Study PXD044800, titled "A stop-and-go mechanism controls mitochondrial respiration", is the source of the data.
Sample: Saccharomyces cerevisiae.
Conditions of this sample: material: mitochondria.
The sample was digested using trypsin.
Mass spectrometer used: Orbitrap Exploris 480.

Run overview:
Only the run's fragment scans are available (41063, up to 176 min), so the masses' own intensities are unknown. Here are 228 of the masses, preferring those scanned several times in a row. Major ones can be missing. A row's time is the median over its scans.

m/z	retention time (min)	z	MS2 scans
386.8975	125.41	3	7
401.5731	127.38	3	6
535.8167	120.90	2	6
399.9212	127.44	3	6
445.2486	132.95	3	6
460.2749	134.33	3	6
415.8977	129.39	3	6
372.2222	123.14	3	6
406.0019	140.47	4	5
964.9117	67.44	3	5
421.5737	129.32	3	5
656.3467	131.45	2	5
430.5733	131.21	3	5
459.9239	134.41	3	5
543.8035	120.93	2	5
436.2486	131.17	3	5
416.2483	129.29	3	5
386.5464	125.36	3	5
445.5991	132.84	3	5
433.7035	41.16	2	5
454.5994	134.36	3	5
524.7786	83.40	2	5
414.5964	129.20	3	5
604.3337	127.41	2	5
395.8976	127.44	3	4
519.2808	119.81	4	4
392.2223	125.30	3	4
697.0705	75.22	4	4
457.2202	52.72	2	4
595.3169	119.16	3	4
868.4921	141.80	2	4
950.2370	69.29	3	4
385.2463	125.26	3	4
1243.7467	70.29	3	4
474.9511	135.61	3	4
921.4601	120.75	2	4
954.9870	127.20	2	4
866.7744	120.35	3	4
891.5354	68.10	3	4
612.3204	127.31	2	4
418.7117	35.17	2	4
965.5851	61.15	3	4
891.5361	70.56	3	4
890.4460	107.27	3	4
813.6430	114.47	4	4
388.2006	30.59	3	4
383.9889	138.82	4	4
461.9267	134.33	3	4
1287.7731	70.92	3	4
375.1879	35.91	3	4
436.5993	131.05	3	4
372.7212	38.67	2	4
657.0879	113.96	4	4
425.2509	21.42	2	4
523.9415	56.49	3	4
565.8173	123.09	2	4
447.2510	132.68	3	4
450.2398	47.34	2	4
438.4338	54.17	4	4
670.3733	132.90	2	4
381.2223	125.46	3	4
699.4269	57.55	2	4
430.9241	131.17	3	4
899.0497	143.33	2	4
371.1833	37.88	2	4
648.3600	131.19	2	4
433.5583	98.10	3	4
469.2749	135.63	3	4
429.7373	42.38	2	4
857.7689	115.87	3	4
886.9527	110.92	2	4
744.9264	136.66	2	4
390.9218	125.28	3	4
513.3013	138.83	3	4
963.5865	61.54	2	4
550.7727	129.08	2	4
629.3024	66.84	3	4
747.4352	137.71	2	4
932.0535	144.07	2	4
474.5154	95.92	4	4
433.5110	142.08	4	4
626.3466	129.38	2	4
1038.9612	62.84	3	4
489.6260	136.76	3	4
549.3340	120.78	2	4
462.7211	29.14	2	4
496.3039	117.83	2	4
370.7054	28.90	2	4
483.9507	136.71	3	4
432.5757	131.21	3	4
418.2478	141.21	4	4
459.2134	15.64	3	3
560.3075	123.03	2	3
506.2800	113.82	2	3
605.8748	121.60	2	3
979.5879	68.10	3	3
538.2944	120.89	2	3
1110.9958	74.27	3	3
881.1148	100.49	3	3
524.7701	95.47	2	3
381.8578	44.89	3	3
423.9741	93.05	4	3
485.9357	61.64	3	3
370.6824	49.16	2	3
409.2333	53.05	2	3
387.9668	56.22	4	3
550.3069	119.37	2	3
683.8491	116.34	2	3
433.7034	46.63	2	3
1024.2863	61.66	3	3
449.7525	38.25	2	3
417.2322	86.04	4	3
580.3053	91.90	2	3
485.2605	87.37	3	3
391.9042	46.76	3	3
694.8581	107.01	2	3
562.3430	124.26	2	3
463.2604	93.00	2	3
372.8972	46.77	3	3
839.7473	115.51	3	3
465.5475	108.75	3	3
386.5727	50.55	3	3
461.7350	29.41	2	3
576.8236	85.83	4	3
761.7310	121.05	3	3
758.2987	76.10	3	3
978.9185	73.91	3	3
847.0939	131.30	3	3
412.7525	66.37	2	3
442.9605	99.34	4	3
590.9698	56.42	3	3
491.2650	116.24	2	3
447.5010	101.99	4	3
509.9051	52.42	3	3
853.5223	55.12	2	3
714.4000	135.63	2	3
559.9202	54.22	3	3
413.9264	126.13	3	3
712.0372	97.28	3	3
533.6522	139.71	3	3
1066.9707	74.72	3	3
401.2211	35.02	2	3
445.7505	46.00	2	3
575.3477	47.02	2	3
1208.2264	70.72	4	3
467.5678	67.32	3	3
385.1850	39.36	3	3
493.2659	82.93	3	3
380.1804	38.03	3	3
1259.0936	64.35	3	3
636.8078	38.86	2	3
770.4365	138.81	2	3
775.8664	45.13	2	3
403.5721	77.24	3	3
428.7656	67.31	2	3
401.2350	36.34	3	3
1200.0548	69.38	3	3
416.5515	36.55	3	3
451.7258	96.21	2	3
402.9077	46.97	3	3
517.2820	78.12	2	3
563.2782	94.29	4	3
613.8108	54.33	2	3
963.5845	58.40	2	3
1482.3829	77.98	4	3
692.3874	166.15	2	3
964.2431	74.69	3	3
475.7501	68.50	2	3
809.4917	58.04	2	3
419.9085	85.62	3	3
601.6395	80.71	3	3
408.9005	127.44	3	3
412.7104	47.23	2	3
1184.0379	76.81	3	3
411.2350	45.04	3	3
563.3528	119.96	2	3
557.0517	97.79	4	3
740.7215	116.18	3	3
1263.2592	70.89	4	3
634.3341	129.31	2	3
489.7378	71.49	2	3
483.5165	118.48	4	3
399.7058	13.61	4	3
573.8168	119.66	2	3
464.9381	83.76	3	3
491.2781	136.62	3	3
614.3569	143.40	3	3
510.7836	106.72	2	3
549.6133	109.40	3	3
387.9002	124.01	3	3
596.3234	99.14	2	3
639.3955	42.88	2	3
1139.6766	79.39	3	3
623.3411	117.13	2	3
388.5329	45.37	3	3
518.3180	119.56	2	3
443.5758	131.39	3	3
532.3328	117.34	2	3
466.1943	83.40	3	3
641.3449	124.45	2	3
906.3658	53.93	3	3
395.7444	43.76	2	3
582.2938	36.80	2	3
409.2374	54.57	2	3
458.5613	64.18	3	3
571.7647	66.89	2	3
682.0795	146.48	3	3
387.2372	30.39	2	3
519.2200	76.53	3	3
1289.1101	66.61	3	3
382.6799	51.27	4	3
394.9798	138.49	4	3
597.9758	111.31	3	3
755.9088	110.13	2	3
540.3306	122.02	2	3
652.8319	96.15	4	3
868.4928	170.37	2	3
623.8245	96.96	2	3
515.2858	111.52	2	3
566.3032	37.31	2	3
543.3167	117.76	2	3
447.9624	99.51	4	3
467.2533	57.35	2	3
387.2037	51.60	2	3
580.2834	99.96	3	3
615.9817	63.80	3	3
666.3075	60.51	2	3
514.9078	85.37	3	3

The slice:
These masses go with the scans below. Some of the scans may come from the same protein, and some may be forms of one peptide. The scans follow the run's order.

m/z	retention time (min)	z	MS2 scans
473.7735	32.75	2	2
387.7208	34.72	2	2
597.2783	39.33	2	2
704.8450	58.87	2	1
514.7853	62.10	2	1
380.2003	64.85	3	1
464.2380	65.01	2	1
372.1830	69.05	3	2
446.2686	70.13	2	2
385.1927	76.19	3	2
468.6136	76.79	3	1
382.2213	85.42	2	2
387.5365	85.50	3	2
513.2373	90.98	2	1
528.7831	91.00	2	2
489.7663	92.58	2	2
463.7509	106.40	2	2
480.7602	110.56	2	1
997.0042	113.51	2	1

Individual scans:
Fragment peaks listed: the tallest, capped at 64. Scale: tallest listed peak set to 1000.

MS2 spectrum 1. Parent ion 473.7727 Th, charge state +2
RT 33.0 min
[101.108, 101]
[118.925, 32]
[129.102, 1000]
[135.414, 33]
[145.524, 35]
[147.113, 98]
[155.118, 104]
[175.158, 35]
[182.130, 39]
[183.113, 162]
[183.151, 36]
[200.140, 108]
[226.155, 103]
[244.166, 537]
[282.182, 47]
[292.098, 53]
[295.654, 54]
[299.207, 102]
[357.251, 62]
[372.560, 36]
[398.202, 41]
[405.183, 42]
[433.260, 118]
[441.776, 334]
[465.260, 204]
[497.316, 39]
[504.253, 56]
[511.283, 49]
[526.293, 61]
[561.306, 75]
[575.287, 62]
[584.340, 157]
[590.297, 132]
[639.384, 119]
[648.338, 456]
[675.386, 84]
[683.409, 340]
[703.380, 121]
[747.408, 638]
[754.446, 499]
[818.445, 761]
Candidates, best first:
* KAVSGM(ox)LPK (confidence 0.99)
Peak identities: 101.108 (a1), 129.102 (y1-H2O), 147.113 (y1), 182.130 (b2-H2O), 183.113 (b2-NH3), 200.140 (b2), 226.155 (y2-H2O), 244.166 (y2), 282.182 (b3-NH3), 292.098 (internal-SGM(ox)), 295.654 (b6(2+)), 299.207 (b3), 357.251 (y3), 405.183 (internal-SGM(ox)L), 441.776 (p-CH4SO(2+)), 465.260 (p-NH3(2+)), 561.306 (y5), 584.340 (y6-CH4SO), 590.297 (b6), 639.384 (b7-CH4SO), 648.338 (y6), 675.386 (a7), 683.409 (y7-CH4SO), 703.380 (b7), 747.408 (y7), 754.446 (y8-CH4SO), 818.445 (y8)

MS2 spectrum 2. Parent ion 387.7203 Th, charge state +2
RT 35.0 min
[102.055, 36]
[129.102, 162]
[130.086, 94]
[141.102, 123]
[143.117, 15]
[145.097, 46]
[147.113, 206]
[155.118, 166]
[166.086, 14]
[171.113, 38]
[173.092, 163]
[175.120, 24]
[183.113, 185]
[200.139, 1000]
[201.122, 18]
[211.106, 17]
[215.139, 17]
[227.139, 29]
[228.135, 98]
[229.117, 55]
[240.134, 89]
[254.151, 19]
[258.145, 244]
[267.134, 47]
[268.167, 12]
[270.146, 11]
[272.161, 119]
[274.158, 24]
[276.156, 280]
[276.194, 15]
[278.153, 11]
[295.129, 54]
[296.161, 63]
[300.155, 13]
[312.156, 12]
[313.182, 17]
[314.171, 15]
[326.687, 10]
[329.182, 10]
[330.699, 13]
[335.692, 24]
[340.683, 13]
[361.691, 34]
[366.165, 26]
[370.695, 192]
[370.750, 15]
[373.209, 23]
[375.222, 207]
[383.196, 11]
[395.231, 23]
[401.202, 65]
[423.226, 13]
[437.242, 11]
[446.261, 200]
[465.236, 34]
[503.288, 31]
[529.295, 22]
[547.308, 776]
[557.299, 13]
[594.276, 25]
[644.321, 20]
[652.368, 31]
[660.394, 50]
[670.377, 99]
Candidates, best first:
* NITAVEK (confidence 0.99)
Peak identities: 102.055 (immonium E), 129.102 (y1-H2O), 130.086 (y1-NH3), 143.117 (internal-AV-CO), 145.097 (internal-TA-CO), 147.113 (y1), 171.113 (internal-AV), 173.092 (internal-TA), 200.139 (a2), 201.122 (internal-VE-CO), 211.106 (b2-NH3), 215.139 (internal-IT), 228.135 (b2), 229.117 (internal-VE), 254.151 (internal-TAV-H2O), 258.145 (y2-H2O), 272.161 (internal-TAV), 274.158 (y5(2+)), 276.156 (y2), 300.155 (internal-AVE), 312.156 (b3-NH3), 329.182 (b3), 330.699 (y6(2+)), 375.222 (y3), 383.196 (b4-NH3), 401.202 (internal-TAVE), 446.261 (y4), 529.295 (y5-H2O), 547.308 (y5), 660.394 (y6)

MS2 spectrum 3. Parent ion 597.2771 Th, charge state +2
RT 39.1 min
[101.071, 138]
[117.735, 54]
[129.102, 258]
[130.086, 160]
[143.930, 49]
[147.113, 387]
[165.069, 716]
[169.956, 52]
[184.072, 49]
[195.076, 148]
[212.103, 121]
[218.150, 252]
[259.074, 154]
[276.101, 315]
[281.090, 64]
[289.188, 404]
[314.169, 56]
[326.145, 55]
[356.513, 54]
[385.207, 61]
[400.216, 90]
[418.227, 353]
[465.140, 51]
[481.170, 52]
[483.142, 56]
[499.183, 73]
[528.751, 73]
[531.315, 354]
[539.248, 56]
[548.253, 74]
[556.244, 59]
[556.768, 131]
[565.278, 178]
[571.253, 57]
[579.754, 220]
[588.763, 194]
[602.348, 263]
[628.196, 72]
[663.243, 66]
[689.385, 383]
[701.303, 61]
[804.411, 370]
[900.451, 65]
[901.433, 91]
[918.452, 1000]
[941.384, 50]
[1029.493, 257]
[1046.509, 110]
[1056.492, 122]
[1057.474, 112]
Candidates, best first:
* M(ox)QNDSALEAAK (confidence 0.99)
Peak identities: 101.071 (immonium Q), 129.102 (y1-H2O), 130.086 (y1-NH3), 147.113 (y1), 212.103 (b2-CH4SO), 218.150 (y2), 259.074 (b2-NH3), 276.101 (b2), 289.188 (y3), 314.169 (internal-ALE), 326.145 (b3-CH4SO), 385.207 (internal-ALEA), 400.216 (y4-H2O), 418.227 (y4), 531.315 (y5), 565.278 (p-CH4SO(2+)), 588.763 (p-NH3(2+)), 602.348 (y6), 663.243 (b6), 689.385 (y7), 804.411 (y8), 900.451 (y9-H2O), 901.433 (y9-NH3), 918.452 (y9), 1029.493 (y10-NH3), 1046.509 (y10)

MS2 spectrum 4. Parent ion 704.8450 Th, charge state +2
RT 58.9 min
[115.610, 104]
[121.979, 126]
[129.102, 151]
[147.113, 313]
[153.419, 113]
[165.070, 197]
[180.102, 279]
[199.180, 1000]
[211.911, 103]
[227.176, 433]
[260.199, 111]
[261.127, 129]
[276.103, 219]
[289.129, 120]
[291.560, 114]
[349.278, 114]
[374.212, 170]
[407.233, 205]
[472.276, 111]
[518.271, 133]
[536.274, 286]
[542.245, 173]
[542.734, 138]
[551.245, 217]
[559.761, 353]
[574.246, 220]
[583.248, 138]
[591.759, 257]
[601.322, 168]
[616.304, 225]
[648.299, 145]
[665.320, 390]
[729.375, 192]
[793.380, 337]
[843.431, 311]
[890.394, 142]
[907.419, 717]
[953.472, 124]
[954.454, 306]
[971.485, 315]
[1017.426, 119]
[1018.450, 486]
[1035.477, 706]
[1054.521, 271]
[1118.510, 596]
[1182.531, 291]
Candidates, best first:
* LLM(ox)QNQEEM(ox)LK (confidence 0.99)
Peak identities: 129.102 (y1-H2O), 147.113 (y1), 199.180 (a2), 227.176 (b2), 260.199 (y2), 261.127 (internal-LM(ox)), 276.103 (internal-M(ox)Q), 374.212 (b3), 407.233 (y3), 472.276 (y4-CH4SO), 518.271 (y4-H2O), 536.274 (y4), 559.761 (y9-CH4SO(2+)), 583.248 (y9-NH3(2+)), 591.759 (y9(2+)), 601.322 (y5-CH4SO), 616.304 (b5), 648.299 (y10(2+)), 665.320 (y5), 729.375 (y6-CH4SO), 793.380 (y6), 890.394 (y7-NH3), 907.419 (y7), 971.485 (y8-CH4SO), 1018.450 (y8-NH3), 1035.477 (y8), 1118.510 (y9-CH4SO), 1182.531 (y9)

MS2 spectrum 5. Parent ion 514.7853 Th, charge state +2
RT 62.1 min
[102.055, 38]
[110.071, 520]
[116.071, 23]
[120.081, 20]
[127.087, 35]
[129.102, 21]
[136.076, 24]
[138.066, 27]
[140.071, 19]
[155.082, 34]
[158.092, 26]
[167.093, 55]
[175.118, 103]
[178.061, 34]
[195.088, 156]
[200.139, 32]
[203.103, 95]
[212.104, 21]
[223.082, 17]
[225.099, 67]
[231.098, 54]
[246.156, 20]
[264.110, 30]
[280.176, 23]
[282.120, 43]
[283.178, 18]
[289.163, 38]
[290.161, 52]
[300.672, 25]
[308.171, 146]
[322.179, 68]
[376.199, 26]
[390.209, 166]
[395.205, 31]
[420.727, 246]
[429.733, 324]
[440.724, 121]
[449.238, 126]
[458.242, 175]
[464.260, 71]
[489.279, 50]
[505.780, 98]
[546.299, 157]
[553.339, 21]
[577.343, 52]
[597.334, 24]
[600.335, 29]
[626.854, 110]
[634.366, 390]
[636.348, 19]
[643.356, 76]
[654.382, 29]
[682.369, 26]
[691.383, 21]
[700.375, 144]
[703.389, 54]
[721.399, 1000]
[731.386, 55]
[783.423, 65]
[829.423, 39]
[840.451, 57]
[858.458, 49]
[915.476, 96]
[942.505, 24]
Candidates, best first:
* IGHSGLAFAR (confidence 0.99)
Peak identities: 110.071 (immonium H), 120.081 (immonium F), 158.092 (y1-NH3), 167.093 (internal-GH-CO), 175.118 (y1), 195.088 (internal-GH), 225.099 (internal-HS), 246.156 (y2), 264.110 (internal-GHS-H2O), 280.176 (a3), 282.120 (internal-GHS), 290.161 (b3-H2O), 308.171 (b3), 376.199 (y3-NH3), 395.205 (b4), 420.727 (y8-H2O(2+)), 429.733 (y8(2+)), 449.238 (y9-H2O(2+)), 458.242 (y9(2+)), 464.260 (y4), 505.780 (p-H2O(2+)), 577.343 (y5), 634.366 (y6), 636.348 (b7), 703.389 (y7-H2O), 721.399 (y7), 840.451 (y8-H2O), 858.458 (y8), 915.476 (y9)

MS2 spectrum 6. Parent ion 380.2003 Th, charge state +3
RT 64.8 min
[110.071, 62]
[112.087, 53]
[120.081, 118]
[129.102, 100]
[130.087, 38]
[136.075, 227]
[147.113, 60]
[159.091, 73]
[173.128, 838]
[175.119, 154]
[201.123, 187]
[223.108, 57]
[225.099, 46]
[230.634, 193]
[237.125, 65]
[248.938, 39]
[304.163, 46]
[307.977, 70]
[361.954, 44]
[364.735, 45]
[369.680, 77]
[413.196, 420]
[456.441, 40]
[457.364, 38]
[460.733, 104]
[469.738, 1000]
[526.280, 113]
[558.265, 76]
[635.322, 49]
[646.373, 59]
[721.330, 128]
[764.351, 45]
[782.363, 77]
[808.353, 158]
Candidates, best first:
* SLLSYDRER (confidence 0.99)
Peak identities: 112.087 (immonium R-NH3), 136.075 (immonium Y), 173.128 (a2), 175.119 (y1), 201.123 (b2), 230.634 (y3(2+)), 304.163 (y2), 369.680 (y5(2+)), 413.196 (y6(2+)), 460.733 (y7-H2O(2+)), 469.738 (y7(2+)), 526.280 (y8(2+)), 558.265 (y4-NH3), 721.330 (y5-NH3), 808.353 (y6-NH3)

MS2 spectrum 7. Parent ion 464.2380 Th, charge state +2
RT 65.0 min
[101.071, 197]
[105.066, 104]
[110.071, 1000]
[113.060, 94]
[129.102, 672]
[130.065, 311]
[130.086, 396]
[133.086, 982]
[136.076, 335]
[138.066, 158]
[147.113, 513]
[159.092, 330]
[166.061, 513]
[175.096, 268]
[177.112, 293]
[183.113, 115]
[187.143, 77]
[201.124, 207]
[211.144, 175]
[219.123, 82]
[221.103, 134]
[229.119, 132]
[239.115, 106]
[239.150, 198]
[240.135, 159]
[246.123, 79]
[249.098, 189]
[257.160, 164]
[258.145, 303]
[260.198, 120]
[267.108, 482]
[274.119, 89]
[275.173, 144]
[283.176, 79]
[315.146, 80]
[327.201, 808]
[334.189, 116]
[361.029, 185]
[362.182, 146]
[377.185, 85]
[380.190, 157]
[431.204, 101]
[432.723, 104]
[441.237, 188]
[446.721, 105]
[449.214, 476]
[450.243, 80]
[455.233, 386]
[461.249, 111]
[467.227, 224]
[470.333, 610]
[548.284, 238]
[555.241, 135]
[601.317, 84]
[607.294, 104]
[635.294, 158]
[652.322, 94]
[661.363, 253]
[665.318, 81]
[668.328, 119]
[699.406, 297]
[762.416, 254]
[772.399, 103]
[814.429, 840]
Candidates, best first:
* (fo)-HTLSWQK (confidence 0.90)
Peak identities: 101.071 (immonium Q), 110.071 (immonium H), 129.102 (y1-H2O), 130.086 (y1-NH3), 138.066 (a1), 147.113 (y1), 159.092 (immonium W), 166.061 (b1), 183.113 (internal-LS-H2O), 201.124 (internal-LS), 239.115 (a2), 246.123 (internal-SW-CO), 249.098 (b2-H2O), 257.160 (y2-H2O), 258.145 (y2-NH3), 267.108 (b2), 274.119 (internal-SW), 275.173 (y2), 315.146 (internal-WQ), 362.182 (b3-H2O), 380.190 (b3), 449.214 (b4-H2O), 455.233 (p-H2O(2+)), 461.249 (y3), 467.227 (b4), 548.284 (y4), 635.294 (b5-H2O), 661.363 (y5), 762.416 (y6)

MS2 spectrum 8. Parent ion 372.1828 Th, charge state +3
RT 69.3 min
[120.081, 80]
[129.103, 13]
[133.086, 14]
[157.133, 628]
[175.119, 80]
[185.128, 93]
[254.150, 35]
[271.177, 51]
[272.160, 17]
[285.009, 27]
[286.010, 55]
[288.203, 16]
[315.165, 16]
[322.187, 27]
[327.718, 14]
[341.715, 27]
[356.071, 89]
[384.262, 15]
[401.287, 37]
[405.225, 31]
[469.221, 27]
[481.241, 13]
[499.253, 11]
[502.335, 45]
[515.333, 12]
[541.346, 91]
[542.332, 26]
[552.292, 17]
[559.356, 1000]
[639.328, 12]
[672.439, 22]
Candidates, best first:
* KEGPSFM(ox)FR (confidence 0.90)
Peak identities: 120.081 (immonium F), 175.119 (y1), 315.165 (b3), 322.187 (y2), 405.225 (y3-CH4SO), 469.221 (y3), 481.241 (b5-H2O), 499.253 (b5), 552.292 (y4-CH4SO), 639.328 (y5-CH4SO)

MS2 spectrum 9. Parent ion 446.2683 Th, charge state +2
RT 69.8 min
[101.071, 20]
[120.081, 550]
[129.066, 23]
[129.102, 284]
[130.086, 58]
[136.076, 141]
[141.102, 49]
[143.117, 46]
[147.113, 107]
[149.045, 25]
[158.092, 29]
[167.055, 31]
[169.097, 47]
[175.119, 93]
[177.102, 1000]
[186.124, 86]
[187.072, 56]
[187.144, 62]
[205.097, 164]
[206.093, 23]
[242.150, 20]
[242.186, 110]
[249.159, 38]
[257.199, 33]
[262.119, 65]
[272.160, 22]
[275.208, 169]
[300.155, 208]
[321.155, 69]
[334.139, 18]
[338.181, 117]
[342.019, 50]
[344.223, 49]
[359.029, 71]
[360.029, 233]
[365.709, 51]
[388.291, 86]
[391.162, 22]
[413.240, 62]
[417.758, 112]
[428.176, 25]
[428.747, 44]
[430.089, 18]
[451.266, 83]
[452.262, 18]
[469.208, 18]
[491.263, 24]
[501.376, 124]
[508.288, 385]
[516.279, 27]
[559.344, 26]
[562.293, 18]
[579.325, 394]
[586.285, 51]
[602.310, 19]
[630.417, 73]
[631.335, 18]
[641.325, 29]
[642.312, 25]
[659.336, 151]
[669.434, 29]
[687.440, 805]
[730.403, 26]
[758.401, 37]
Candidates, best first:
* GFGEILKK (confidence 0.99)
Peak identities: 120.081 (immonium F), 129.102 (y1-H2O), 130.086 (y1-NH3), 147.113 (y1), 177.102 (a2), 187.072 (internal-GE), 205.097 (b2), 242.186 (internal-LK), 257.199 (y2-H2O), 262.119 (b3), 275.208 (y2), 300.155 (internal-GEI), 334.139 (internal-FGE), 344.223 (y6(2+)), 388.291 (y3), 391.162 (b4), 413.240 (internal-GEIL), 417.758 (y7(2+)), 501.376 (y4), 630.417 (y5), 669.434 (y6-H2O), 687.440 (y6)

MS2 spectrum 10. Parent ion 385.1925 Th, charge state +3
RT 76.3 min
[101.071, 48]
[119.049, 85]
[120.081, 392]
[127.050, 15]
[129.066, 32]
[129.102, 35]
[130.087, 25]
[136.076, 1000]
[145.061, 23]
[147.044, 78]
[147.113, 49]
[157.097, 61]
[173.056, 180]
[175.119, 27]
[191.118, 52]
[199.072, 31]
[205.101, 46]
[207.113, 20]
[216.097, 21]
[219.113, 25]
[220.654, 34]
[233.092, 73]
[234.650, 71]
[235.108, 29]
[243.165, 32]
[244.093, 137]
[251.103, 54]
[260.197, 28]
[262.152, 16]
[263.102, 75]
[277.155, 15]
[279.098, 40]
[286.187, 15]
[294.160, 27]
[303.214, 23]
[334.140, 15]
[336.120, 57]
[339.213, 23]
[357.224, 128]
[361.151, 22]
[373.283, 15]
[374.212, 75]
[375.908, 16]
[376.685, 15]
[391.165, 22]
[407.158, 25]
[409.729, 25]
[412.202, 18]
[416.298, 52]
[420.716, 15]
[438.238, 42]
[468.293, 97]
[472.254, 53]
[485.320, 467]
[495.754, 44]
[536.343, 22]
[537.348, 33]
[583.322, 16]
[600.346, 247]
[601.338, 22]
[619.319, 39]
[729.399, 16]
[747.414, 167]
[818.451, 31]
Candidates, best first:
* YDGALDCLRK (confidence 0.99)
Peak identities: 129.102 (y1-H2O), 130.087 (y1-NH3), 136.076 (immonium Y), 147.113 (y1), 244.093 (internal-DGA), 251.103 (a2), 279.098 (b2), 286.187 (y2-NH3), 303.214 (y2), 336.120 (b3), 374.212 (y6(2+)), 407.158 (b4), 409.729 (y7(2+)), 416.298 (y3), 438.238 (y8(2+)), 495.754 (y9(2+)), 729.399 (y6-H2O), 747.414 (y6), 818.451 (y7)

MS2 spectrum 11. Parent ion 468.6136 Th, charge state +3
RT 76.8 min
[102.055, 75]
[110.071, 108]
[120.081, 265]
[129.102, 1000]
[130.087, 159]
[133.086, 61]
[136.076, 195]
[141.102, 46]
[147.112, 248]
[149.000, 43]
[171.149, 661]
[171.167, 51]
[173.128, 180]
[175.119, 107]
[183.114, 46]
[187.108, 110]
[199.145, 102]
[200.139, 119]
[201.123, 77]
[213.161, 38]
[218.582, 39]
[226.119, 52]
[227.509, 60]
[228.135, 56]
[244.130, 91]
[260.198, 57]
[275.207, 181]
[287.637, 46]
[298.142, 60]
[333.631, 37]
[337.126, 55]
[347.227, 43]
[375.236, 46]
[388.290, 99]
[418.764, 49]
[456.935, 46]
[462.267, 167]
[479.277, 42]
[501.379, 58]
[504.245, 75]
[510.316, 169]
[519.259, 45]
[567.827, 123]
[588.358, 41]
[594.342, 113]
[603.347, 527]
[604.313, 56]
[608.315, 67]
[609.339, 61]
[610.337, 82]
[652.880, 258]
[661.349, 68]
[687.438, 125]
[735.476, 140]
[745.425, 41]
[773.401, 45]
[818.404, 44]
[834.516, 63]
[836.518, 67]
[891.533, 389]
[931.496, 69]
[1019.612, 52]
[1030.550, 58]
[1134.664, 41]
Relative to scan 9, the neutral mass is about 512.30 Da heavier. The peaks in common include scan 9's y1, y2, y3, y4 and y6.
Candidates, best first:
* VVADKGFGEILKK (confidence 0.99)
Peak identities: 102.055 (immonium E), 120.081 (immonium F), 129.102 (y1-H2O), 130.087 (y1-NH3), 147.112 (y1), 171.149 (a2), 199.145 (b2), 244.130 (internal-DK), 275.207 (y2), 388.290 (y3), 501.379 (y4), 510.316 (y9(2+)), 567.827 (y10(2+)), 594.342 (y11-H2O(2+)), 603.347 (y11(2+)), 652.880 (y12(2+)), 687.438 (y6), 834.516 (y7), 891.533 (y8), 1019.612 (y9), 1134.664 (y10)

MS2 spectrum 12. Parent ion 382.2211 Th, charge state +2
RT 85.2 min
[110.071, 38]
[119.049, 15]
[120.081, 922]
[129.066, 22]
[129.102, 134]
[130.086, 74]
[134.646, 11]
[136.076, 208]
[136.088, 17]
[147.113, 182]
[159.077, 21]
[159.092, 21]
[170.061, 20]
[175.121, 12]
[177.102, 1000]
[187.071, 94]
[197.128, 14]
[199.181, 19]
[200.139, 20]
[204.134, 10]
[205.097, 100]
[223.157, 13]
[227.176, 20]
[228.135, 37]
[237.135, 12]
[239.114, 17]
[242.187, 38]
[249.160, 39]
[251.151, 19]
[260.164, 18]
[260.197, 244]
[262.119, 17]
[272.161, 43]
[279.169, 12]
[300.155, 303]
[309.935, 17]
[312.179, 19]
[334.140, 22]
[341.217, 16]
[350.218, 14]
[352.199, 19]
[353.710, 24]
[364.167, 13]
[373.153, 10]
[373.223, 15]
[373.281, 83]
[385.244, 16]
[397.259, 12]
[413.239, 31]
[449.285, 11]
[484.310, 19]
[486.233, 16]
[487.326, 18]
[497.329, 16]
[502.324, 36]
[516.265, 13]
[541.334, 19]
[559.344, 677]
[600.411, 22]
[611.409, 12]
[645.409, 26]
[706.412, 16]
Relative to scan 9, this peptide measures about 128.09 Da lighter. The peaks in common include scan 9's b2, b3 and y1. Moved by the same mass, divided by the ion's charge: that scan's y3 to 260.197 (y2 here), y4 to 373.281 (y3 here), y5 to 502.324 (y4 here), y6 to 559.344 (y5 here), y7(2+) to 353.710 (y6(2+) here).
Candidates, best first:
* GFGEILK (confidence 0.99)
Peak identities: 120.081 (immonium F), 129.102 (y1-H2O), 130.086 (y1-NH3), 147.113 (y1), 159.077 (internal-GE-CO), 177.102 (a2), 187.071 (internal-GE), 199.181 (internal-IL-CO), 205.097 (b2), 227.176 (internal-IL), 242.187 (y2-H2O), 260.197 (y2), 262.119 (b3), 300.155 (internal-GEI), 334.140 (internal-FGE), 353.710 (y6(2+)), 373.153 (b4-H2O), 373.281 (y3), 413.239 (internal-GEIL), 484.310 (y4-H2O), 486.233 (b5-H2O), 502.324 (y4), 541.334 (y5-H2O), 559.344 (y5), 706.412 (y6)

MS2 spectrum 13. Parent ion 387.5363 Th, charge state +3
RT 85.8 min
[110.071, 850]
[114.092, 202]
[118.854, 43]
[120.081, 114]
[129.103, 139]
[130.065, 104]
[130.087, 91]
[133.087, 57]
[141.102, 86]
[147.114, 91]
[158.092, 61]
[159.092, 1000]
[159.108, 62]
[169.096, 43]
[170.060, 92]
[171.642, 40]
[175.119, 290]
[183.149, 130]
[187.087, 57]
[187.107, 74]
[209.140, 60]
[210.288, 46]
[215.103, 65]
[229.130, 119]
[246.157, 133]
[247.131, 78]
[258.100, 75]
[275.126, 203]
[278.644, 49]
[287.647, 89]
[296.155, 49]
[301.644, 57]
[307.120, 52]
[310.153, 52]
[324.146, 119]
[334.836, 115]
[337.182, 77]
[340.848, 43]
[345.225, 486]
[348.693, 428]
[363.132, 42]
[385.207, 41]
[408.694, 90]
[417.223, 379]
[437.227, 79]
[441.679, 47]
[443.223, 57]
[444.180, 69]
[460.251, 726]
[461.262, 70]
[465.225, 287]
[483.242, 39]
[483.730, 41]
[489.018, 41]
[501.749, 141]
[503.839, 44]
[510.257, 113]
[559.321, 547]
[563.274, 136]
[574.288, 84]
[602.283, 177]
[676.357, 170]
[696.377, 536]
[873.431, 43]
Candidates, best first:
* (fo)-LWHHVDVAR (confidence 0.85)
Peak identities: 110.071 (immonium H), 114.092 (a1), 158.092 (y1-NH3), 159.092 (immonium W), 175.119 (y1), 187.107 (internal-VD-CO), 215.103 (internal-VD), 229.130 (y2-NH3), 246.157 (y2), 247.131 (internal-HH-CO), 275.126 (internal-HH), 301.644 (b4(2+)), 310.153 (b2-H2O), 324.146 (internal-WH), 345.225 (y3), 348.693 (y6(2+)), 385.207 (internal-VDVA), 408.694 (b6(2+)), 417.223 (y7(2+)), 437.227 (a3), 443.223 (y4-NH3), 460.251 (y4), 465.225 (b3), 501.749 (y8-NH3(2+)), 510.257 (y8(2+)), 559.321 (y5), 574.288 (a4), 602.283 (b4), 696.377 (y6)

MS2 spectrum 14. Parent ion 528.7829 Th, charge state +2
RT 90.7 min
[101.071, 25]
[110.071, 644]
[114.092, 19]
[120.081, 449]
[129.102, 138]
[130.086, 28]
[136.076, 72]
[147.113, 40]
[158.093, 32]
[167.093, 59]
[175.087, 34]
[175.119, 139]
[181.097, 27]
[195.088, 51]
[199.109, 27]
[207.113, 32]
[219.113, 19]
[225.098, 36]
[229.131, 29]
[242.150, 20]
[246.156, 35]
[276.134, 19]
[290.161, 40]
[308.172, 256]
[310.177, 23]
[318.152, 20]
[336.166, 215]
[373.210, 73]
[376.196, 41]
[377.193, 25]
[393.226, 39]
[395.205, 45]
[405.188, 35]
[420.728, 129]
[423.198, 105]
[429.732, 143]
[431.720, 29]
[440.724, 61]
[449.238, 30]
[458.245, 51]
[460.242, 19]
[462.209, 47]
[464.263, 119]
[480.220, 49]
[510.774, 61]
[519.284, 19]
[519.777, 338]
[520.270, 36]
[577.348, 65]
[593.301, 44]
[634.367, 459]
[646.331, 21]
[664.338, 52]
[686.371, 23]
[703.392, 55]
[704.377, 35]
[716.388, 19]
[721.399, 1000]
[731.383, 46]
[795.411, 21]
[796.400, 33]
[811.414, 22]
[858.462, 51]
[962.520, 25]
Against scan 5, this peptide measures about 28.00 Da heavier. Recurring here: scan 5's y2, y4, y5, y6, y7, y8, y8(2+) and y9(2+). Moved by the same mass: that scan's b3 to 336.166, b4 to 423.198, b7 to 664.338.
Candidates, best first:
* (fo)-IGHSGLAFAR (confidence 0.90)
Peak identities: 110.071 (immonium H), 114.092 (a1), 120.081 (immonium F), 158.093 (y1-NH3), 167.093 (internal-GH-CO), 175.119 (y1), 181.097 (b2-H2O), 195.088 (internal-GH), 199.109 (b2), 219.113 (internal-AF), 225.098 (internal-HS), 229.131 (y2-NH3), 242.150 (internal-GLA), 246.156 (y2), 308.172 (a3), 318.152 (b3-H2O), 336.166 (b3), 376.196 (y3-NH3), 393.226 (y3), 395.205 (a4), 405.188 (b4-H2O), 420.728 (y8-H2O(2+)), 423.198 (b4), 429.732 (y8(2+)), 449.238 (y9-H2O(2+)), 458.245 (y9(2+)), 462.209 (b5-H2O), 464.263 (y4), 480.220 (b5), 519.777 (p-H2O(2+)), 520.270 (p-NH3(2+)), 577.348 (y5), 593.301 (b6), 634.367 (y6), 646.331 (b7-H2O), 664.338 (b7), 703.392 (y7-H2O), 704.377 (y7-NH3), 721.399 (y7), 811.414 (b8), 858.462 (y8)

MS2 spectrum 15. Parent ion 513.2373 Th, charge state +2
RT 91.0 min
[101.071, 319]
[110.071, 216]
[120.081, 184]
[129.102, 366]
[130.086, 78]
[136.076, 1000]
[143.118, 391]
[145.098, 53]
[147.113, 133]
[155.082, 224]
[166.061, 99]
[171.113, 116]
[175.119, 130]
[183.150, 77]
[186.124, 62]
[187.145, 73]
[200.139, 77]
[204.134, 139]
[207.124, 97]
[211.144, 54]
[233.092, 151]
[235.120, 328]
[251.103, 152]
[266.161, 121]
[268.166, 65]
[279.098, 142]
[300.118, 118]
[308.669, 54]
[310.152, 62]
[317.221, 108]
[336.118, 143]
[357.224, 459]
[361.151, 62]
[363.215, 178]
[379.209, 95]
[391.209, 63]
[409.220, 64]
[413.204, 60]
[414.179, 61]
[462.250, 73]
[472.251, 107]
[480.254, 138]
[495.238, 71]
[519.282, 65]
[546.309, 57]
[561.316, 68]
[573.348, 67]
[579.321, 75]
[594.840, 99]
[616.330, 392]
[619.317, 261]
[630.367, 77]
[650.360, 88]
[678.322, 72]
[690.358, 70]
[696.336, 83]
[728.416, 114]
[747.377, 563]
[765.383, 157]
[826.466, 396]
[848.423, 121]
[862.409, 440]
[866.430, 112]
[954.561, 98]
Relative to scan 10, the neutral mass is about 128.10 Da lighter. Recurring here: scan 10's b2 and b3. Shifted by that mass: that scan's y2 to 175.119 (y1 here), y6 to 619.317 (y5 here), y7 to 690.358 (y6 here).
Candidates, best first:
* YDGALDCLR (confidence 0.99)
Peak identities: 136.076 (immonium Y), 175.119 (y1), 251.103 (a2), 279.098 (b2), 336.118 (b3), 391.209 (y3), 619.317 (y5), 690.358 (y6), 747.377 (y7), 862.409 (y8)

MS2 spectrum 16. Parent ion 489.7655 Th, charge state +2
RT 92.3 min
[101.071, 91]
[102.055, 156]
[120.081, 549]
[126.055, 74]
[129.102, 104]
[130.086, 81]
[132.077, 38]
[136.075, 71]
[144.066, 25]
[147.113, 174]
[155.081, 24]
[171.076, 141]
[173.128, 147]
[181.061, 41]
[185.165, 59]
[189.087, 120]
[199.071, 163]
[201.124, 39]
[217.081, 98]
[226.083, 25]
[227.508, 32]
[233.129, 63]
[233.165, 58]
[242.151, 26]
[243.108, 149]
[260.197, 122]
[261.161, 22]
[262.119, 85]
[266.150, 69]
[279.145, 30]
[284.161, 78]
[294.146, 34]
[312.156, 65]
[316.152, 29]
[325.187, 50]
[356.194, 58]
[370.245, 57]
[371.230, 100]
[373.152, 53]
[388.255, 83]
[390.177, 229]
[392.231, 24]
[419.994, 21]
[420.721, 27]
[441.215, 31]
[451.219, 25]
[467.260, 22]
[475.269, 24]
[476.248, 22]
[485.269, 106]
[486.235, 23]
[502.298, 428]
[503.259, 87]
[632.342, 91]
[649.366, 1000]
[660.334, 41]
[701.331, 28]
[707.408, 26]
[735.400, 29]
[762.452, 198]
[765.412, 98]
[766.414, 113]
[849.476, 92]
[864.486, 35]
Candidates, best first:
* ESIFNQLK (confidence 0.99)
Peak identities: 101.071 (immonium Q), 102.055 (a1), 120.081 (immonium F), 129.102 (y1-H2O), 130.086 (y1-NH3), 147.113 (y1), 173.128 (internal-SI-CO), 189.087 (a2), 199.071 (b2-H2O), 201.124 (internal-SI), 217.081 (b2), 233.165 (internal-IF-CO), 242.151 (internal-QL), 243.108 (internal-NQ), 260.197 (y2), 261.161 (internal-IF), 262.119 (internal-FN), 312.156 (b3-H2O), 325.187 (y5(2+)), 356.194 (internal-NQL), 370.245 (y3-H2O), 371.230 (y3-NH3), 388.255 (y3), 390.177 (internal-FNQ), 485.269 (y4-NH3), 502.298 (y4), 503.259 (internal-IFNQ), 632.342 (y5-NH3), 649.366 (y5), 701.331 (b6-H2O), 762.452 (y6), 849.476 (y7)

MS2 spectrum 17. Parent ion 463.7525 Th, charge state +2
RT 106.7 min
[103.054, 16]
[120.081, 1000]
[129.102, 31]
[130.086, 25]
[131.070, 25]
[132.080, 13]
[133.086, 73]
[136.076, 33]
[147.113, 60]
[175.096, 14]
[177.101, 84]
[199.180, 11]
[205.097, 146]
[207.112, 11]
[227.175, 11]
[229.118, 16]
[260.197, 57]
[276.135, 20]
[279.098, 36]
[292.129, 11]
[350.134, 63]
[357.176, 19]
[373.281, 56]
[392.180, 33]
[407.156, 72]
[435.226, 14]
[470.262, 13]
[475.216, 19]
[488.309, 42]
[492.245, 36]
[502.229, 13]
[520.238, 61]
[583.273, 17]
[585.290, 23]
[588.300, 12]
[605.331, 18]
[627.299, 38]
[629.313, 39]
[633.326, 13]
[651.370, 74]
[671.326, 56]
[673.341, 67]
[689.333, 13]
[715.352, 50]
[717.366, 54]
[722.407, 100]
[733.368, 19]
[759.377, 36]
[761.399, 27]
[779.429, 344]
Candidates, best first:
* FGAYDLLK (confidence 0.99)
Peak identities: 120.081 (immonium F), 129.102 (y1-H2O), 130.086 (y1-NH3), 136.076 (immonium Y), 147.113 (y1), 177.101 (a2), 199.180 (internal-LL-CO), 205.097 (b2), 227.175 (internal-LL), 229.118 (internal-DL), 260.197 (y2), 276.135 (b3), 279.098 (internal-YD), 292.129 (internal-GAY), 350.134 (internal-AYD), 373.281 (y3), 392.180 (internal-YDL), 407.156 (internal-GAYD), 488.309 (y4), 651.370 (y5), 722.407 (y6), 779.429 (y7)

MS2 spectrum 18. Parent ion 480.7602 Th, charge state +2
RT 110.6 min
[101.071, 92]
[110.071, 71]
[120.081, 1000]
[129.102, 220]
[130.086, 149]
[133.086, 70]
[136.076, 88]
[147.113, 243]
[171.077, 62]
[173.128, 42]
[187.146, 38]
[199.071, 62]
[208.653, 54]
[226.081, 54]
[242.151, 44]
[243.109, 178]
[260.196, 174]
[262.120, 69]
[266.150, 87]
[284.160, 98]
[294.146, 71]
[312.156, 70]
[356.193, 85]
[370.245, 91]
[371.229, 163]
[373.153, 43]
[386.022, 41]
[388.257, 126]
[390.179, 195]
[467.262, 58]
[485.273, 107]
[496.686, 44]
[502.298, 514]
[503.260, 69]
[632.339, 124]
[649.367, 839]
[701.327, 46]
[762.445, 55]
Relative to scan 16, the neutral mass is about 18.01 Da lighter. Recurring here: scan 16's y1, y2, y3, y4, y5 and y6. Moved by the same mass: scan 16's b2 to 199.071.
Candidates, best first:
* (pyro)-ESIFNQLK (confidence 0.75)
Peak identities: 101.071 (immonium Q), 120.081 (immonium F), 129.102 (y1-H2O), 130.086 (y1-NH3), 147.113 (y1), 171.077 (a2), 199.071 (b2), 242.151 (internal-QL), 243.109 (internal-NQ), 260.196 (y2), 262.120 (internal-FN), 284.160 (a3), 294.146 (b3-H2O), 312.156 (b3), 356.193 (internal-NQL), 370.245 (y3-H2O), 371.229 (y3-NH3), 388.257 (y3), 390.179 (internal-FNQ), 485.273 (y4-NH3), 502.298 (y4), 503.260 (internal-IFNQ), 632.339 (y5-NH3), 649.367 (y5), 701.327 (b6), 762.445 (y6)

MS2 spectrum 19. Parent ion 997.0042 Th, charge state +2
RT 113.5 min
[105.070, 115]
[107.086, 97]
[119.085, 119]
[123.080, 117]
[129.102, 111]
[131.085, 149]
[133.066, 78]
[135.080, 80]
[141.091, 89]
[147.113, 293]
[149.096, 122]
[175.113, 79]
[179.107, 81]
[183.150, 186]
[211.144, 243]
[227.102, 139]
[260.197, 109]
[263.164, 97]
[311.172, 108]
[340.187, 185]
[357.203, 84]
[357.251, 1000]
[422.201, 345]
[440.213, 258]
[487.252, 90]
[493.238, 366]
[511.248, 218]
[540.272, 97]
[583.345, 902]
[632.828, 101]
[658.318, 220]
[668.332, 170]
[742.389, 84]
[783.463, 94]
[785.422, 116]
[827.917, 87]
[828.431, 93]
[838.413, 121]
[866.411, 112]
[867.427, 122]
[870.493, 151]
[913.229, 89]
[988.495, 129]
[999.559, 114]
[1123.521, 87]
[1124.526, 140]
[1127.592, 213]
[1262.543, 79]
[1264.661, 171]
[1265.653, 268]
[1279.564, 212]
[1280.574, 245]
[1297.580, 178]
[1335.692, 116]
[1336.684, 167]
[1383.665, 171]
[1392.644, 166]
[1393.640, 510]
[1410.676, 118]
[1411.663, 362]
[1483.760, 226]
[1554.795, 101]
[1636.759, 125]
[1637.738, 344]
Candidates, best first:
* (pyro)-QNITAFAHEQSSIPEPLK (confidence 0.99)
Peak identities: 129.102 (y1-H2O), 147.113 (y1), 183.150 (internal-IP-CO), 211.144 (internal-IP), 227.102 (internal-PE), 260.197 (y2), 311.172 (a3), 340.187 (internal-IPE), 357.251 (y3), 422.201 (b4-H2O), 440.213 (b4), 493.238 (b5-H2O), 511.248 (b5), 583.345 (y5), 632.828 (y11(2+)), 658.318 (b6), 783.463 (y7), 827.917 (y15(2+)), 866.411 (b8), 870.493 (y8), 988.495 (p-NH3(2+)), 1123.521 (b10), 1127.592 (y10), 1264.661 (y11), 1279.564 (b12-H2O), 1280.574 (b12-NH3), 1297.580 (b12), 1335.692 (y12), 1336.684 (y12 iso1), 1392.644 (b13-H2O), 1393.640 (b13-NH3), 1410.676 (b13), 1636.759 (b15)

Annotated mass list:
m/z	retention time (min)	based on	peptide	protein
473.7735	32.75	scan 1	KAVSGM(ox)LPK	MRPL23
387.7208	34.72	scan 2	NITAVEK	SDH1
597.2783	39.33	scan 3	M(ox)QNDSALEAAK	DIC1
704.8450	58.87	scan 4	LLM(ox)QNQEEM(ox)LK	AAC1
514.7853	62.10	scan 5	IGHSGLAFAR	MRPL23
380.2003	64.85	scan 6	SLLSYDRER	AAC1
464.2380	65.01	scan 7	(fo)-HTLSWQK	SDH1 (or a close relative)
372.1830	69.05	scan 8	KEGPSFM(ox)FR	DIC1
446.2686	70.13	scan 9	GFGEILKK	MRPL23
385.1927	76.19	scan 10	YDGALDCLRK	AAC1
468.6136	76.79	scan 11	VVADKGFGEILKK	MRPL23
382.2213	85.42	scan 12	GFGEILK	MRPL23
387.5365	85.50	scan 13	(fo)-LWHHVDVAR	MRPL23
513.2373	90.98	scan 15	YDGALDCLR	AAC1
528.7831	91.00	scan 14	(fo)-IGHSGLAFAR	MRPL23
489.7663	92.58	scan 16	ESIFNQLK	MRPL23
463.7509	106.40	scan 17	FGAYDLLK	DIC1
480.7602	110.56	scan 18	(pyro)-ESIFNQLK (uncertain)	MRPL23, if the peptide is right
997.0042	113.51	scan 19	(pyro)-QNITAFAHEQSSIPEPLK	MRPL23

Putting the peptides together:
- Scans 1, 5, 9, 11, 12, 13, 14, 16 and 19: 8 peptides of Large ribosomal subunit protein uL13m (MRPL23, Q12487). These scans cover residues 5-23, 95-115 and 138-163 of its 163 residues. Scan 18 may belong here too.
- Scans 2 and 7: 2 peptides of Succinate dehydrogenase [ubiquinone] flavoprotein subunit, mitochondrial (SDH1, Q00711). These scans cover residues 531-537 and 601-607 of its 640 residues. 1 of the peptides could also come from a close relative.
- Scans 3, 8 and 17: 3 peptides of Mitochondrial dicarboxylate transporter (DIC1, Q06143). These scans cover residues 86-93, 133-143 and 255-263 of its 298 residues.
- Scans 4, 6, 10 and 15: 4 peptides of ADP,ATP carrier protein 1 (AAC1, P04710). These scans cover residues 39-49, 103-111 and 256-265 of its 309 residues.